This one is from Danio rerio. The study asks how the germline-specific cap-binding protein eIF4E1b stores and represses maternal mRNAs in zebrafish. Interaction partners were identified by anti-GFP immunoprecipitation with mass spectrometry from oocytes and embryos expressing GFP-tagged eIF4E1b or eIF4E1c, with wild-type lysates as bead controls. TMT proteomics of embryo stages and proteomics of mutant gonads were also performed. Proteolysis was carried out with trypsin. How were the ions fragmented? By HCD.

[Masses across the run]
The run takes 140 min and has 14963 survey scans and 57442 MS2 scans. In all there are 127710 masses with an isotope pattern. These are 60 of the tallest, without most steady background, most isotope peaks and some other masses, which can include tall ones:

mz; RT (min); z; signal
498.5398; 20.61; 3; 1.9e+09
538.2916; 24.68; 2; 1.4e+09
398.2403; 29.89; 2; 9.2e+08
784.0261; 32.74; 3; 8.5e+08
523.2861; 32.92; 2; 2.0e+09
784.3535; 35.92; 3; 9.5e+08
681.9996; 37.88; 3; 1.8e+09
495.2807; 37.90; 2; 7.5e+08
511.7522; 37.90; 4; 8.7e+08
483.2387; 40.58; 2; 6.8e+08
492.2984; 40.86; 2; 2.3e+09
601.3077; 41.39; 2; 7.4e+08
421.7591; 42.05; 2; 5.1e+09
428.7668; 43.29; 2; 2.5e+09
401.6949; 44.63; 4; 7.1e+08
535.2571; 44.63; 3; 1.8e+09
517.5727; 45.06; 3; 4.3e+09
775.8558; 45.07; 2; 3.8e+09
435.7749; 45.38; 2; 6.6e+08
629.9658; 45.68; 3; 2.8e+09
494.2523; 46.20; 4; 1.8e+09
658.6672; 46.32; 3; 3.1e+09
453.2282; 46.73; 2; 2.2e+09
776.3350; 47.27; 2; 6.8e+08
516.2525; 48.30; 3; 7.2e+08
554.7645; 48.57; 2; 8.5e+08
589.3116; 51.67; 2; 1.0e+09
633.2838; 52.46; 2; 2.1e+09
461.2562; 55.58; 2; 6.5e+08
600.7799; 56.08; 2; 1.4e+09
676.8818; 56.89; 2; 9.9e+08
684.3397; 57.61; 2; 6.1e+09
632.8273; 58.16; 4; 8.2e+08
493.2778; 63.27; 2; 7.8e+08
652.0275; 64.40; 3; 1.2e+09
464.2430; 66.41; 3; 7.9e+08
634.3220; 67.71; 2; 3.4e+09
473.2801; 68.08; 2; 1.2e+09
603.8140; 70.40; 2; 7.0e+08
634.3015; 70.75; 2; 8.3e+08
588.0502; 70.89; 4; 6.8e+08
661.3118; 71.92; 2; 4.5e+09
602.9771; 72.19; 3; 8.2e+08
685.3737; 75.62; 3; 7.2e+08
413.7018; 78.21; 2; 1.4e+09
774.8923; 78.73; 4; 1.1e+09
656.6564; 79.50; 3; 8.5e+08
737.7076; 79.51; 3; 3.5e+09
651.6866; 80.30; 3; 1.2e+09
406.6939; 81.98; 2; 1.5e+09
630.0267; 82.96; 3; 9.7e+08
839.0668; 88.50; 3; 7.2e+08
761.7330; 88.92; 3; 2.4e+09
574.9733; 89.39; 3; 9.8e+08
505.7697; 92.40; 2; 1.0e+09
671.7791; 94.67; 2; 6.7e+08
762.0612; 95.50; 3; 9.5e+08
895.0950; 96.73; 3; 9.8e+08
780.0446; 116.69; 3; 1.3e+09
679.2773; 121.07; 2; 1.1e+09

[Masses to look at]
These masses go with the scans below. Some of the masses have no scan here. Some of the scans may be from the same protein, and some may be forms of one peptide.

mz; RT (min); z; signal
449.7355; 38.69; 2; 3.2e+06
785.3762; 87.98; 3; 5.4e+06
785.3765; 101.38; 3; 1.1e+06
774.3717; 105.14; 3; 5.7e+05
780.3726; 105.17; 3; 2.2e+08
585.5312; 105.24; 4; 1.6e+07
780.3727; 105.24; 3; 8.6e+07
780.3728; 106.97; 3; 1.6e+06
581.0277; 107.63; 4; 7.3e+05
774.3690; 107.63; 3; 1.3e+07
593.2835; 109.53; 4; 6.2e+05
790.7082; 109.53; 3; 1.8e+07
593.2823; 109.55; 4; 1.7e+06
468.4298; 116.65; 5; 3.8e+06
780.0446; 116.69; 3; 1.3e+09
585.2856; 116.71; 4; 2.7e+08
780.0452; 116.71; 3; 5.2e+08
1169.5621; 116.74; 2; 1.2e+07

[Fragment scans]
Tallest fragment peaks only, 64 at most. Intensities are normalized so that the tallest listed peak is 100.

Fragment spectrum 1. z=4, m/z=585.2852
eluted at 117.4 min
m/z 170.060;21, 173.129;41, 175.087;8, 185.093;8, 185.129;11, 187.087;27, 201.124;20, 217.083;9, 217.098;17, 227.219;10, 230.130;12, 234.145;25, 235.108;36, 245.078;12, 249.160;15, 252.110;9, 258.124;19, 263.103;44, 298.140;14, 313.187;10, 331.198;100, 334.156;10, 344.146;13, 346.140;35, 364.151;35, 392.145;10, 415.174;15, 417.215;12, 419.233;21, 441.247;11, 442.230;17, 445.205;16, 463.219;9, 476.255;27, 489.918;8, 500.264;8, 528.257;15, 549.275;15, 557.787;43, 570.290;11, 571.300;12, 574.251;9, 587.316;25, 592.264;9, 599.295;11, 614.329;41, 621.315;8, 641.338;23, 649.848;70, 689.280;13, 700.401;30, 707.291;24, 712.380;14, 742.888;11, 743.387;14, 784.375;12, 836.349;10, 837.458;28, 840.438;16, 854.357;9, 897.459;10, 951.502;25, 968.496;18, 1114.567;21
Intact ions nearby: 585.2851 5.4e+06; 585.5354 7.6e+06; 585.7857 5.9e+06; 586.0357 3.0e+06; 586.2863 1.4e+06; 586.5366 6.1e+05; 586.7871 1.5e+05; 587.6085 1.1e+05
Peak assignments: 234.15 y2 | 331.20 y3 | 230.13 y4 2+ | 587.32 y5 | 700.40 y6 | 837.46 y7 | 419.23 y7 2+ | 951.50 y8 | 476.26 y8 2+ | 1114.57 y9 | 557.79 y9 2+ | 614.33 y10 2+ | 649.85 y11 2+ | 742.89 y12 2+ | 263.10 b2 | 364.15 b3 | 463.22 b4 | 592.26 b5 | 707.29 b6 | 854.36 b7 | 313.19 y3-H2O | 441.25 y4-H2O | 442.23 y4-NH3 | 570.29 y5-NH3 | 549.28 y9-NH3 2+ | 641.34 y11-NH3 2+ | 346.14 b3-H2O | 445.21 b4-H2O | 574.25 b5-H2O | 689.28 b6-H2O | 836.35 b7-H2O | 235.11 a2 | 173.13 internal TV-CO | 185.09 internal PS | 185.13 internal AL | 201.12 internal TV | 217.08 internal DT | 245.08 internal ED | 252.11 internal NH | 258.12 internal WA | 334.16 internal FW | 344.15 internal VED | 392.15 internal EDF | 415.17 internal YNH | 528.26 internal LYNH | 743.39 y12 2+ M+1
Call: FDTVEDFWALYNHIQQPSK - confident, 99%
Source protein: Eukaryotic translation initiation factor 4E family member 1c isoform X1 (eif4e1c, A0AC58H109)

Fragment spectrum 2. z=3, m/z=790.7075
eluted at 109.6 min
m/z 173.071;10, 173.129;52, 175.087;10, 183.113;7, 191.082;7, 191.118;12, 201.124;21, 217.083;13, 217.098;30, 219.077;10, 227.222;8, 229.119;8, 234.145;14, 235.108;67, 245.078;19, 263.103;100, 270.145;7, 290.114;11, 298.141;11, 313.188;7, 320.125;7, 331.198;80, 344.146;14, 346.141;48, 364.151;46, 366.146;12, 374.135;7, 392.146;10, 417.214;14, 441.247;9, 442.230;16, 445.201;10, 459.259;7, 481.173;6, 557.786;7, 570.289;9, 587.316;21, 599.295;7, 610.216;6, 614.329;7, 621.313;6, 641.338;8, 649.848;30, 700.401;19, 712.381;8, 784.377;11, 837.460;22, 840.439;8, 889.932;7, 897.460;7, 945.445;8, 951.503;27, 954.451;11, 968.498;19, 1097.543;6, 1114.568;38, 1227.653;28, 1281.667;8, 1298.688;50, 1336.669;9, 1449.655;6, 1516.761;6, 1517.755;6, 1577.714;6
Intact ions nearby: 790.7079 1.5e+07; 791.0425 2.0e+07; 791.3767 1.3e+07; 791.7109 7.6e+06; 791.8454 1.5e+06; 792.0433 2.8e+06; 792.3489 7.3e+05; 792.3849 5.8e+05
Relative to scan 1, this peptide measures about 31.99 Da heavier. Shared peaks include scan 1's y5, y6, y7, y8, y9, y9 2+, y10 2+ and y11 2+.
Peak assignments: 234.15 y2 | 331.20 y3 | 459.26 y4 | 587.32 y5 | 700.40 y6 | 837.46 y7 | 951.50 y8 | 1114.57 y9 | 557.79 y9 2+ | 1227.65 y10 | 614.33 y10 2+ | 1298.69 y11 | 649.85 y11 2+ | 1516.76 y12 | 889.93 y14 2+ | 954.45 y15 2+ | 263.10 b2 | 364.15 b3 | 313.19 y3-H2O | 441.25 y4-H2O | 442.23 y4-NH3 | 570.29 y5-NH3 | 1097.54 y9-NH3 | 1281.67 y11-NH3 | 641.34 y11-NH3 2+ | 945.45 y15-H2O 2+ | 346.14 b3-H2O | 235.11 a2 | 173.13 internal TV-CO | 183.11 internal TV-H2O | 201.12 internal TV | 217.08 internal DT | 229.12 internal VE | 245.08 internal ED | 290.11 internal W[Dioxidation]A | 344.15 internal VED | 366.15 internal FW[Dioxidation] | 374.14 internal EDF-H2O | 392.15 internal EDF | 481.17 internal DFW[Dioxidation] | 610.22 internal EDFW[Dioxidation] | 1517.76 y12 M+1
Call: FDTVEDFW[Dioxidation]ALYNHIQQPSK - fairly confident, 90%
Source protein: Eukaryotic translation initiation factor 4E family member 1c isoform X1 (eif4e1c, A0AC58H109)

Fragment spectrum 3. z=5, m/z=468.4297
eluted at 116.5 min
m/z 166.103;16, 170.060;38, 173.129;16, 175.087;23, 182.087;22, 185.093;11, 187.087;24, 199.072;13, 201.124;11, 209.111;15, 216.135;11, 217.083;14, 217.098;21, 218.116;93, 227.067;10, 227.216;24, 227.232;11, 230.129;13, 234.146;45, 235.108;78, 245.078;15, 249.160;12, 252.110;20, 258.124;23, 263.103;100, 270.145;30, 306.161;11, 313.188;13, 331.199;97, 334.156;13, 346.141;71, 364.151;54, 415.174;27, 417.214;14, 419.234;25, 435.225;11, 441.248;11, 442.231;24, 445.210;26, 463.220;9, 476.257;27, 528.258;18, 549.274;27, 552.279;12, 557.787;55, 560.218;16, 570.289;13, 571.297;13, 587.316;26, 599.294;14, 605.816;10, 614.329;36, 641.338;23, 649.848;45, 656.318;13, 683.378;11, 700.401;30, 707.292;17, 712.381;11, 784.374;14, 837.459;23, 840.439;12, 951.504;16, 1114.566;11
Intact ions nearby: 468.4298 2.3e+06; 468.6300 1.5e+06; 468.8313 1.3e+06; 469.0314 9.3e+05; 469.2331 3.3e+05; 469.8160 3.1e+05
Same neutral mass as scan 1, in a different charge state. The peaks in common include scan 1's y7, y7 2+, y8, y8 2+, y9, y9 2+, y10 2+ and y11 2+.
Peak assignments: 234.15 y2 | 331.20 y3 | 166.10 y3 2+ | 230.13 y4 2+ | 587.32 y5 | 700.40 y6 | 837.46 y7 | 419.23 y7 2+ | 951.50 y8 | 476.26 y8 2+ | 1114.57 y9 | 557.79 y9 2+ | 614.33 y10 2+ | 649.85 y11 2+ | 263.10 b2 | 364.15 b3 | 463.22 b4 | 707.29 b6 | 216.14 y2-H2O | 313.19 y3-H2O | 441.25 y4-H2O | 442.23 y4-NH3 | 570.29 y5-NH3 | 683.38 y6-NH3 | 549.27 y9-NH3 2+ | 605.82 y10-NH3 2+ | 641.34 y11-NH3 2+ | 346.14 b3-H2O | 445.21 b4-H2O | 235.11 a2 | 435.23 a4 | 173.13 internal TV-CO | 185.09 internal PS | 199.07 internal DT-H2O | 201.12 internal TV | 217.08 internal DT | 227.07 internal ED-H2O | 245.08 internal ED | 252.11 internal NH | 258.12 internal WA | 306.16 internal FW-CO | 334.16 internal FW | 415.17 internal YNH | 528.26 internal LYNH
Call: FDTVEDFWALYNHIQQPSK - confident, 99%
Source protein: Eukaryotic translation initiation factor 4E family member 1c isoform X1 (eif4e1c, A0AC58H109)

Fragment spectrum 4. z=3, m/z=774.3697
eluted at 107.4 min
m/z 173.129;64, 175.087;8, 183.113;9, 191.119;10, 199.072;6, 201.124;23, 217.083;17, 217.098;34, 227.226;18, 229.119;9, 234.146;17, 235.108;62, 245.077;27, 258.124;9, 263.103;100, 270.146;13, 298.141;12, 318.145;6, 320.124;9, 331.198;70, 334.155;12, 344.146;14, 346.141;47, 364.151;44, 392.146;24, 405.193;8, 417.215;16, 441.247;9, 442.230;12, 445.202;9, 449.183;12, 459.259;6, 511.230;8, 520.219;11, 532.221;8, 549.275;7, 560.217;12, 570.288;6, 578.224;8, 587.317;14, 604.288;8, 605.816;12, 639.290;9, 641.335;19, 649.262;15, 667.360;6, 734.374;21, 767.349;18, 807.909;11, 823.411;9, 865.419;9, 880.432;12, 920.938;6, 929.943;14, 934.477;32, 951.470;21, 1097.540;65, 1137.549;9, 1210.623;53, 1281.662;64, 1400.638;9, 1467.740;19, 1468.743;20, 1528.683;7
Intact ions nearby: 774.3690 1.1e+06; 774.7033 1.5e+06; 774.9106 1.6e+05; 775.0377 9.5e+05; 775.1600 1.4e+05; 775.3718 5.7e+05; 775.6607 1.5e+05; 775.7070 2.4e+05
Compared with scan 1, the neutral mass is about 17.02 Da lighter. The peaks in common include scan 1's b2, b3, y2, y3 and y5. Shifted by that mass, divided by the ion's charge: that scan's y8 to 934.48, y9 to 1097.54, y9 2+ to 549.28, y10 2+ to 605.82, y11 2+ to 641.34.
Peak assignments: 234.15 y2 | 331.20 y3 | 459.26 y4 | 587.32 y5 | 934.48 y8 | 1097.54 y9 | 549.28 y9 2+ | 1210.62 y10 | 605.82 y10 2+ | 1281.66 y11 | 641.34 y11 2+ | 1467.74 y12 | 734.37 y12 2+ | 807.91 y13 2+ | 865.42 y14 2+ | 929.94 y15 2+ | 263.10 b2 | 364.15 b3 | 441.25 y4-H2O | 442.23 y4-NH3 | 570.29 y5-NH3 | 920.94 y15-H2O 2+ | 346.14 b3-H2O | 235.11 a2 | 173.13 internal TV-CO | 183.11 internal TV-H2O | 199.07 internal DT-H2O | 201.12 internal TV | 217.08 internal DT | 229.12 internal VE | 245.08 internal ED | 258.12 internal WA | 334.16 internal FW | 344.15 internal VED | 392.15 internal EDF | 405.19 internal FWA | 449.18 internal DFW | 511.23 internal LYN[Ammonia-loss]H | 520.22 internal DFWA | 578.22 internal EDFW | 1468.74 y12 M+1
Call: FDTVEDFWALYN[Ammonia-loss]HIQQPSK - leaning, 70%
Source protein: Eukaryotic translation initiation factor 4E family member 1c isoform X1 (eif4e1c, A0AC58H109), if the peptide is right

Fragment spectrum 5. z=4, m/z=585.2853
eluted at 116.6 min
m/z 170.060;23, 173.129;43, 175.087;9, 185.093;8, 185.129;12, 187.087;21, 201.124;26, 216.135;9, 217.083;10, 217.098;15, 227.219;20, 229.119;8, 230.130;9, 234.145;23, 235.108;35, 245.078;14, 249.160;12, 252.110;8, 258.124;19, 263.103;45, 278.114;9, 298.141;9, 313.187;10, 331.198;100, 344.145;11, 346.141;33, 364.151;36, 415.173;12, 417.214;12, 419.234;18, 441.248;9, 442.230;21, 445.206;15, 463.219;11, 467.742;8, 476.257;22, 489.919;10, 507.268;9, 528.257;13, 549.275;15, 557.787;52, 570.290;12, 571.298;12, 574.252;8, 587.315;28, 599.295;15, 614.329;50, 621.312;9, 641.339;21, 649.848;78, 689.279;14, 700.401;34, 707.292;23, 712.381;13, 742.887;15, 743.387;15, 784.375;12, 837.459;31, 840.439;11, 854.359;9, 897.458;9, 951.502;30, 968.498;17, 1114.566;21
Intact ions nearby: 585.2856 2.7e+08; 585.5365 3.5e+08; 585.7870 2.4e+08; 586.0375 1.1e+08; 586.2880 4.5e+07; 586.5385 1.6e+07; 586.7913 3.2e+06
Same neutral mass as scan 3, in a different charge state and at about the same time. Shared peaks include that scan's y7, y7 2+, y8, y8 2+, y9, y9 2+, y10 2+ and y11 2+.
Peak assignments: 234.15 y2 | 331.20 y3 | 230.13 y4 2+ | 587.32 y5 | 700.40 y6 | 837.46 y7 | 419.23 y7 2+ | 951.50 y8 | 476.26 y8 2+ | 1114.57 y9 | 557.79 y9 2+ | 614.33 y10 2+ | 649.85 y11 2+ | 742.89 y12 2+ | 263.10 b2 | 364.15 b3 | 463.22 b4 | 707.29 b6 | 854.36 b7 | 216.14 y2-H2O | 313.19 y3-H2O | 441.25 y4-H2O | 442.23 y4-NH3 | 570.29 y5-NH3 | 467.74 y8-NH3 2+ | 549.28 y9-NH3 2+ | 641.34 y11-NH3 2+ | 346.14 b3-H2O | 445.21 b4-H2O | 574.25 b5-H2O | 689.28 b6-H2O | 235.11 a2 | 173.13 internal TV-CO | 185.09 internal PS | 185.13 internal AL | 201.12 internal TV | 217.08 internal DT | 229.12 internal VE | 245.08 internal ED | 252.11 internal NH | 258.12 internal WA | 278.11 internal YN | 344.15 internal VED | 415.17 internal YNH | 507.27 internal HIQQ | 528.26 internal LYNH | 743.39 y12 2+ M+1
Call: FDTVEDFWALYNHIQQPSK - confident, 99%
Source protein: Eukaryotic translation initiation factor 4E family member 1c isoform X1 (eif4e1c, A0AC58H109)

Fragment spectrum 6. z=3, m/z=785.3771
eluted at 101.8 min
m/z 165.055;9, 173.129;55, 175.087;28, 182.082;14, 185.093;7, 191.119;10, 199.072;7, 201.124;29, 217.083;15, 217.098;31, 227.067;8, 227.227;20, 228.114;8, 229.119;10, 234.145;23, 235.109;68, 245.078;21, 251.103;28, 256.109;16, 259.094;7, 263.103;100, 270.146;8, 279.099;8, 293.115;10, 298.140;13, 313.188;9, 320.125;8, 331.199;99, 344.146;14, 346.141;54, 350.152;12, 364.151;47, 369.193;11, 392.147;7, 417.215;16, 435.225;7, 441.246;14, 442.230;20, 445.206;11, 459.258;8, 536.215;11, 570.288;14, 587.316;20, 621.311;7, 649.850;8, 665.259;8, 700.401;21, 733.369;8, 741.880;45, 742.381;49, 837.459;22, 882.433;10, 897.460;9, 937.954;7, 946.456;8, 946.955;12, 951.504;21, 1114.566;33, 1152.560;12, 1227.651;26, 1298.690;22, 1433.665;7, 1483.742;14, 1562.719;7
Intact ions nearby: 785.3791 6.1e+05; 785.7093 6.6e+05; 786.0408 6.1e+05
Against scan 3, this peptide measures about 16.00 Da heavier. Shared peaks include that scan's y2, y3, y5, y6, y7, y8, y9 and y11 2+.
Peak assignments: 234.15 y2 | 331.20 y3 | 459.26 y4 | 587.32 y5 | 700.40 y6 | 837.46 y7 | 951.50 y8 | 1114.57 y9 | 1227.65 y10 | 1298.69 y11 | 649.85 y11 2+ | 946.46 y15 2+ | 263.10 b2 | 364.15 b3 | 313.19 y3-H2O | 441.25 y4-H2O | 442.23 y4-NH3 | 570.29 y5-NH3 | 1483.74 y12-NH3 | 741.88 y12-H2O 2+ | 346.14 b3-H2O | 445.21 b4-H2O | 235.11 a2 | 173.13 internal TV-CO | 185.09 internal PS | 199.07 internal DT-H2O | 201.12 internal TV | 217.08 internal DT | 227.07 internal ED-H2O | 229.12 internal VE | 245.08 internal ED | 344.15 internal VED | 350.15 internal FW[Oxidation] | 392.15 internal EDF | 536.22 internal DFW[Oxidation]A | 742.38 y12-H2O 2+ M+1 | 946.96 y15 2+ M+1
Call: FDTVEDFW[Oxidation]ALYNHIQQPSK - leaning, 70%
Source protein: Eukaryotic translation initiation factor 4E family member 1c isoform X1 (eif4e1c, A0AC58H109), if the peptide is right

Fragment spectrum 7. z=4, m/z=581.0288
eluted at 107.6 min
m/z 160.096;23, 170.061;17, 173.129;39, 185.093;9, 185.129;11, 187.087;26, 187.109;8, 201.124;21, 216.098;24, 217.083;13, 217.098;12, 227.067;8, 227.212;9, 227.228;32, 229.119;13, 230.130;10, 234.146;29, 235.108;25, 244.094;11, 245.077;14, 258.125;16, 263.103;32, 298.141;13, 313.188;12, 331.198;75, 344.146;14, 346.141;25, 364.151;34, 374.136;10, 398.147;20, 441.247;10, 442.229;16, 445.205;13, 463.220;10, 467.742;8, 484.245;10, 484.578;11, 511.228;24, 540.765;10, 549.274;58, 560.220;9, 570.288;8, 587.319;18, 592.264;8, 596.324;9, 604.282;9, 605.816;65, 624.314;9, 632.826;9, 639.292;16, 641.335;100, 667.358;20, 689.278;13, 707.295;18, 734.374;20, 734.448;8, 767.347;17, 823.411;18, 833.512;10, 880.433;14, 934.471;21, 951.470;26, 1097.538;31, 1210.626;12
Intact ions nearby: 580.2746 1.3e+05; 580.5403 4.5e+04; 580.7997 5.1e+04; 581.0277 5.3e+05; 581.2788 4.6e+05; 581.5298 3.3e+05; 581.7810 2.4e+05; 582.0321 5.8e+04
Relative to scan 1, the neutral mass is about 17.03 Da lighter. Recurring here: that scan's b3, b4, b5, b6, y2, y3, y4 2+ and y5. Moved by the same mass, divided by the ion's charge: scan 1's y8 to 934.47, y8 2+ to 467.74, y9 to 1097.54, y9 2+ to 549.27, y10 2+ to 605.82.
Peak assignments: 234.15 y2 | 331.20 y3 | 230.13 y4 2+ | 587.32 y5 | 934.47 y8 | 467.74 y8 2+ | 1097.54 y9 | 549.27 y9 2+ | 1210.63 y10 | 605.82 y10 2+ | 641.34 y11 2+ | 734.37 y12 2+ | 263.10 b2 | 364.15 b3 | 463.22 b4 | 592.26 b5 | 707.30 b6 | 313.19 y3-H2O | 441.25 y4-H2O | 442.23 y4-NH3 | 570.29 y5-NH3 | 540.77 y9-NH3 2+ | 632.83 y11-NH3 2+ | 346.14 b3-H2O | 445.21 b4-H2O | 689.28 b6-H2O | 235.11 a2 | 173.13 internal TV-CO | 185.09 internal PS | 185.13 internal AL | 201.12 internal TV | 217.08 internal DT | 227.07 internal ED-H2O | 229.12 internal VE | 245.08 internal ED | 258.13 internal WA | 344.15 internal VED | 398.15 internal YN[Ammonia-loss]H | 511.23 internal LYN[Ammonia-loss]H
Call: FDTVEDFWALYN[Ammonia-loss]HIQQPSK - leaning, 70%
Source protein: Eukaryotic translation initiation factor 4E family member 1c isoform X1 (eif4e1c, A0AC58H109), if the peptide is right

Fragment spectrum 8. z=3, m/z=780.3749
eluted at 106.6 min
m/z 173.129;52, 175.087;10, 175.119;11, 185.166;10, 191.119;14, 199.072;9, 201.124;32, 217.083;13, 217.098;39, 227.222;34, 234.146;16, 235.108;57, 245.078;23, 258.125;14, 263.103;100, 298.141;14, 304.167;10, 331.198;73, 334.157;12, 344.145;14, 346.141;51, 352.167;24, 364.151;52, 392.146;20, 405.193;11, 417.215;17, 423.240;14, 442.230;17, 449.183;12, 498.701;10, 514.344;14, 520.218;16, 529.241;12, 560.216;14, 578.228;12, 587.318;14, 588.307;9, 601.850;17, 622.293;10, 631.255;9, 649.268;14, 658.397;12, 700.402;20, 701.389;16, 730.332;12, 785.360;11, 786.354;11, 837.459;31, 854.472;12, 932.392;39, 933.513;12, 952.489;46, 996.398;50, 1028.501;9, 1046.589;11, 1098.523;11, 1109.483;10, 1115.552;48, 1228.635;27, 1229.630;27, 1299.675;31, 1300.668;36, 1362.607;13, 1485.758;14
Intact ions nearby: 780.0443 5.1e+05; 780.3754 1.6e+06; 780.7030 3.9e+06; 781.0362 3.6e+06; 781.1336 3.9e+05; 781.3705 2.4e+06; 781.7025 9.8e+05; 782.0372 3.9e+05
Relative to scan 3, this peptide measures about 0.99 Da heavier. Shared peaks include scan 3's b2, b3, y2, y3, y5, y6 and y7. Shifted by that mass: scan 3's y8 to 952.49, y9 to 1115.55.
Peak assignments: 234.15 y2 | 331.20 y3 | 587.32 y5 | 700.40 y6 | 837.46 y7 | 952.49 y8 | 1115.55 y9 | 1228.64 y10 | 1299.68 y11 | 1485.76 y12 | 263.10 b2 | 364.15 b3 | 442.23 y4-NH3 | 1098.52 y9-NH3 | 346.14 b3-H2O | 235.11 a2 | 173.13 internal TV-CO | 199.07 internal DT-H2O | 201.12 internal TV | 217.08 internal DT | 245.08 internal ED | 258.13 internal WA | 334.16 internal FW | 344.15 internal VED | 392.15 internal EDF | 405.19 internal FWA | 449.18 internal DFW | 520.22 internal DFWA | 529.24 internal LYN[Deamidated]H | 578.23 internal EDFW | 1229.63 y10 M+1 | 1300.67 y11 M+1
Call: FDTVEDFWALYN[Deamidated]HIQQPSK - confident, 98%
Source protein: Eukaryotic translation initiation factor 4E family member 1c isoform X1 (eif4e1c, A0AC58H109)

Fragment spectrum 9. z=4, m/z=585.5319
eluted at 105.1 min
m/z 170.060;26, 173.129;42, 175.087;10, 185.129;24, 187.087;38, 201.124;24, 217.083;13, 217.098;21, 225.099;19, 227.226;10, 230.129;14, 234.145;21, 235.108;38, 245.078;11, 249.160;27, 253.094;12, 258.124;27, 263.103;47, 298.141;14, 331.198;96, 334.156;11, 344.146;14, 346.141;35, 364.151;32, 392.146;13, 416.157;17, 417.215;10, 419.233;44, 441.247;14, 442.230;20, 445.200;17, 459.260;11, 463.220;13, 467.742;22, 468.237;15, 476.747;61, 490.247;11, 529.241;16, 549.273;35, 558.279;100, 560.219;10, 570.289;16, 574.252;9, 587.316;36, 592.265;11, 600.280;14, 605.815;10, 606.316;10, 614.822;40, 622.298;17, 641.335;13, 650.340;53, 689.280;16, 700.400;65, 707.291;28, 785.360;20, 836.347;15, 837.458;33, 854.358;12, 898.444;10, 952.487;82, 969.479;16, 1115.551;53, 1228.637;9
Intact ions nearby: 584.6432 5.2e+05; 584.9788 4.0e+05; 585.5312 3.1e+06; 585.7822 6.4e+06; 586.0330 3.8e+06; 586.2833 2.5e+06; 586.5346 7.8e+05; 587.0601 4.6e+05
Same neutral mass as scan 8, at another charge, but 2 min earlier. Recurring here: that scan's y2, y3, y5, y6, y7, y8, y9 and y10.
Peak assignments: 234.15 y2 | 331.20 y3 | 459.26 y4 | 230.13 y4 2+ | 587.32 y5 | 700.40 y6 | 837.46 y7 | 419.23 y7 2+ | 952.49 y8 | 476.75 y8 2+ | 1115.55 y9 | 558.28 y9 2+ | 1228.64 y10 | 614.82 y10 2+ | 650.34 y11 2+ | 263.10 b2 | 364.15 b3 | 463.22 b4 | 592.27 b5 | 707.29 b6 | 854.36 b7 | 441.25 y4-H2O | 442.23 y4-NH3 | 570.29 y5-NH3 | 467.74 y8-H2O 2+ | 468.24 y8-NH3 2+ | 549.27 y9-H2O 2+ | 605.82 y10-H2O 2+ | 641.34 y11-H2O 2+ | 346.14 b3-H2O | 574.25 b5-H2O | 689.28 b6-H2O | 836.35 b7-H2O | 235.11 a2 | 173.13 internal TV-CO | 185.13 internal AL | 201.12 internal TV | 217.08 internal DT | 225.10 internal N[Deamidated]H-CO | 245.08 internal ED | 253.09 internal N[Deamidated]H | 258.12 internal WA | 334.16 internal FW | 344.15 internal VED | 392.15 internal EDF | 416.16 internal YN[Deamidated]H | 529.24 internal LYN[Deamidated]H | 606.32 y10-H2O 2+ M+1
Call: FDTVEDFWALYN[Deamidated]HIQQPSK - confident, 99%
Source protein: Eukaryotic translation initiation factor 4E family member 1c isoform X1 (eif4e1c, A0AC58H109)

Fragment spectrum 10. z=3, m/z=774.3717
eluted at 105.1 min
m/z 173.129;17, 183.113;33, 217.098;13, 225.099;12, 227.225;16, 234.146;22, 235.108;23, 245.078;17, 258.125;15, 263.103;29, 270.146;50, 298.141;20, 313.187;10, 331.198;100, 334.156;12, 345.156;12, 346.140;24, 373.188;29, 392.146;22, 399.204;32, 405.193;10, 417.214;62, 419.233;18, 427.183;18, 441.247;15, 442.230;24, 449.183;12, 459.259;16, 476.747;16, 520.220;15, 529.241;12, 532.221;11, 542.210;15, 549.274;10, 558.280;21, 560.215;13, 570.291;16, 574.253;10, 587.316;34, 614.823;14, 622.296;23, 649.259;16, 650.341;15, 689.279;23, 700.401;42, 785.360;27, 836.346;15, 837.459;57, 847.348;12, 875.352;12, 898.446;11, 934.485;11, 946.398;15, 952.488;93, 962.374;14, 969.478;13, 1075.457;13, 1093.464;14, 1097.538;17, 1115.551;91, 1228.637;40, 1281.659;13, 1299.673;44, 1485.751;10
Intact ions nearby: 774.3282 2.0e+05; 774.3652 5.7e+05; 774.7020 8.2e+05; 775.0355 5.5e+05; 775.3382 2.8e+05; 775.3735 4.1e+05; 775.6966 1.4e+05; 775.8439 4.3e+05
Relative to scan 1, this peptide measures about 17.02 Da lighter. Shared peaks include scan 1's b2, y2, y3, y5, y6, y7 and y7 2+. Shifted by that mass, divided by the ion's charge: that scan's y8 to 934.49, y9 to 1097.54, y9 2+ to 549.27.
Peak assignments: 234.15 y2 | 331.20 y3 | 459.26 y4 | 587.32 y5 | 700.40 y6 | 837.46 y7 | 419.23 y7 2+ | 934.49 y8 | 1097.54 y9 | 549.27 y9 2+ | 1281.66 y11 | 263.10 b2 | 313.19 y3-H2O | 441.25 y4-H2O | 442.23 y4-NH3 | 570.29 y5-NH3 | 346.14 b3-H2O | 574.25 b5-H2O | 689.28 b6-H2O | 836.35 b7-H2O | 1093.46 b9-H2O | 235.11 a2 | 392.15 internal EDF | 405.19 internal FWA | 449.18 internal DFW | 520.22 internal DFWA
Call: FDTVEDFWALYN[Ammonia-loss]HIQQPSK - leaning, 75%
Source protein: Eukaryotic translation initiation factor 4E family member 1c isoform X1 (eif4e1c, A0AC58H109), if the peptide is right

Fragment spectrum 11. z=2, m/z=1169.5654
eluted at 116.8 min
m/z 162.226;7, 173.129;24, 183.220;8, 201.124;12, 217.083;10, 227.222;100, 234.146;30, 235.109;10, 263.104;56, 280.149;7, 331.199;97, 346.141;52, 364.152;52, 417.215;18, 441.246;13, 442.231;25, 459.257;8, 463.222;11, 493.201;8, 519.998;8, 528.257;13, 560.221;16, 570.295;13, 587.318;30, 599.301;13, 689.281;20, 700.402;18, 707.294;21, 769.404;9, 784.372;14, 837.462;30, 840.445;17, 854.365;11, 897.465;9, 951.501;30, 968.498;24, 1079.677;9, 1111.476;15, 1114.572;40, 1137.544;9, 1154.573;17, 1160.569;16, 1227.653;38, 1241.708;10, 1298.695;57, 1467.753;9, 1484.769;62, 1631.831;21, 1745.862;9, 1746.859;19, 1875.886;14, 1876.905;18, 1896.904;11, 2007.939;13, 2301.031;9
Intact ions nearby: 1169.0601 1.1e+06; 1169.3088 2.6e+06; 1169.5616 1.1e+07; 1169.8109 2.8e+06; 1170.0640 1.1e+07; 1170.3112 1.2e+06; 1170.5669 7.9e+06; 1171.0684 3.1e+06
The same neutral mass as scan 3, in a different charge state and at about the same time. The peaks in common include that scan's b6, y2, y3, y5, y6, y7, y8 and y9.
Peak assignments: 234.15 y2 | 331.20 y3 | 459.26 y4 | 587.32 y5 | 700.40 y6 | 837.46 y7 | 951.50 y8 | 1114.57 y9 | 1227.65 y10 | 1298.70 y11 | 1484.77 y12 | 1631.83 y13 | 1746.86 y14 | 263.10 b2 | 364.15 b3 | 463.22 b4 | 707.29 b6 | 854.37 b7 | 1111.48 b9 | 2007.94 b16 | 441.25 y4-H2O | 442.23 y4-NH3 | 570.30 y5-NH3 | 1467.75 y12-NH3 | 346.14 b3-H2O | 689.28 b6-H2O | 235.11 a2 | 1160.57 precursor-H2O 2+ | 173.13 internal TV-CO | 201.12 internal TV | 217.08 internal DT | 528.26 internal LYNH
Call: FDTVEDFWALYNHIQQPSK - confident, 99%
Source protein: Eukaryotic translation initiation factor 4E family member 1c isoform X1 (eif4e1c, A0AC58H109)

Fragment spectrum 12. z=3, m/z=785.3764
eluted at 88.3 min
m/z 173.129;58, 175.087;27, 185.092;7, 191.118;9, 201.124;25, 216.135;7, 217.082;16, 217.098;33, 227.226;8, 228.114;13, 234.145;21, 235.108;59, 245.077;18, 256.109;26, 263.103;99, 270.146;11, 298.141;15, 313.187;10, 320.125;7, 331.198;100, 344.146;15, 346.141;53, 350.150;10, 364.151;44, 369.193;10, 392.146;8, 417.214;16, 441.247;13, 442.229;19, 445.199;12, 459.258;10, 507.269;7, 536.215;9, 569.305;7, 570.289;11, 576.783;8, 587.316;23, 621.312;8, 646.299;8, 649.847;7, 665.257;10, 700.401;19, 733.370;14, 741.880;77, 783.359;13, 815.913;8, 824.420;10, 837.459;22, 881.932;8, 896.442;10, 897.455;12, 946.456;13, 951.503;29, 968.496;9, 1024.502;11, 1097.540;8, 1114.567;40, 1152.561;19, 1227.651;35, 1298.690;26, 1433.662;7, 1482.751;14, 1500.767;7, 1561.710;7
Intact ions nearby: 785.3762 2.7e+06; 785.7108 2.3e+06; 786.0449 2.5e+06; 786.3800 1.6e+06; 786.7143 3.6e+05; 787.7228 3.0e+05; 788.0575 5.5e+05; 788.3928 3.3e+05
Compared with scan 11, this peptide measures about 15.99 Da heavier. Shared peaks include that scan's y4, y5, y6, y7, y8, y9, y10 and y11. Moved by the same mass: scan 11's y12 to 1500.77.
Peak assignments: 234.15 y2 | 331.20 y3 | 459.26 y4 | 587.32 y5 | 700.40 y6 | 837.46 y7 | 951.50 y8 | 1114.57 y9 | 1227.65 y10 | 1298.69 y11 | 649.85 y11 2+ | 1500.77 y12 | 824.42 y13 2+ | 881.93 y14 2+ | 946.46 y15 2+ | 263.10 b2 | 364.15 b3 | 216.14 y2-H2O | 313.19 y3-H2O | 441.25 y4-H2O | 442.23 y4-NH3 | 569.31 y5-H2O | 570.29 y5-NH3 | 1097.54 y9-NH3 | 1482.75 y12-H2O | 741.88 y12-H2O 2+ | 815.91 y13-NH3 2+ | 346.14 b3-H2O | 235.11 a2 | 173.13 internal TV-CO | 185.09 internal PS | 201.12 internal TV | 217.08 internal DT | 245.08 internal ED | 344.15 internal VED | 350.15 internal FW[Oxidation] | 392.15 internal EDF | 507.27 internal HIQQ | 536.22 internal DFW[Oxidation]A
Call: FDTVEDFW[Oxidation]ALYNHIQQPSK - fairly confident, 90%
Source protein: Eukaryotic translation initiation factor 4E family member 1c isoform X1 (eif4e1c, A0AC58H109)

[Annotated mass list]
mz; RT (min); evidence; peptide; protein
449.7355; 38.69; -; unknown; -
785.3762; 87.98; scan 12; FDTVEDFW[Oxidation]ALYNHIQQPSK; eif4e1c
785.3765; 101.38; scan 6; FDTVEDFW[Oxidation]ALYNHIQQPSK (uncertain); eif4e1c, if the peptide is right
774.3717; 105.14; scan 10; FDTVEDFWALYN[Ammonia-loss]HIQQPSK (uncertain); eif4e1c, if the peptide is right
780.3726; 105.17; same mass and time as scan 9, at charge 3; FDTVEDFWALYN[Deamidated]HIQQPSK; eif4e1c
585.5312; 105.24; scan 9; FDTVEDFWALYN[Deamidated]HIQQPSK; eif4e1c
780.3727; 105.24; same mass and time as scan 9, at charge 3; FDTVEDFWALYN[Deamidated]HIQQPSK; eif4e1c
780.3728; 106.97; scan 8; FDTVEDFWALYN[Deamidated]HIQQPSK; eif4e1c
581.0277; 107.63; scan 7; FDTVEDFWALYN[Ammonia-loss]HIQQPSK (uncertain); eif4e1c, if the peptide is right
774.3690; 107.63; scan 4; FDTVEDFWALYN[Ammonia-loss]HIQQPSK (uncertain); eif4e1c, if the peptide is right
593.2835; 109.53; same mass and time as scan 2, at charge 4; FDTVEDFW[Dioxidation]ALYNHIQQPSK; eif4e1c
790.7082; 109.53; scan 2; FDTVEDFW[Dioxidation]ALYNHIQQPSK; eif4e1c
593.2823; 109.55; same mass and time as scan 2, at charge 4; FDTVEDFW[Dioxidation]ALYNHIQQPSK; eif4e1c
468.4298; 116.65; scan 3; FDTVEDFWALYNHIQQPSK; eif4e1c
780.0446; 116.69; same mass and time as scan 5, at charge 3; FDTVEDFWALYNHIQQPSK; eif4e1c
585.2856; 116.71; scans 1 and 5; FDTVEDFWALYNHIQQPSK; eif4e1c
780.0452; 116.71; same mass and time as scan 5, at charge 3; FDTVEDFWALYNHIQQPSK; eif4e1c
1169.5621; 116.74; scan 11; FDTVEDFWALYNHIQQPSK; eif4e1c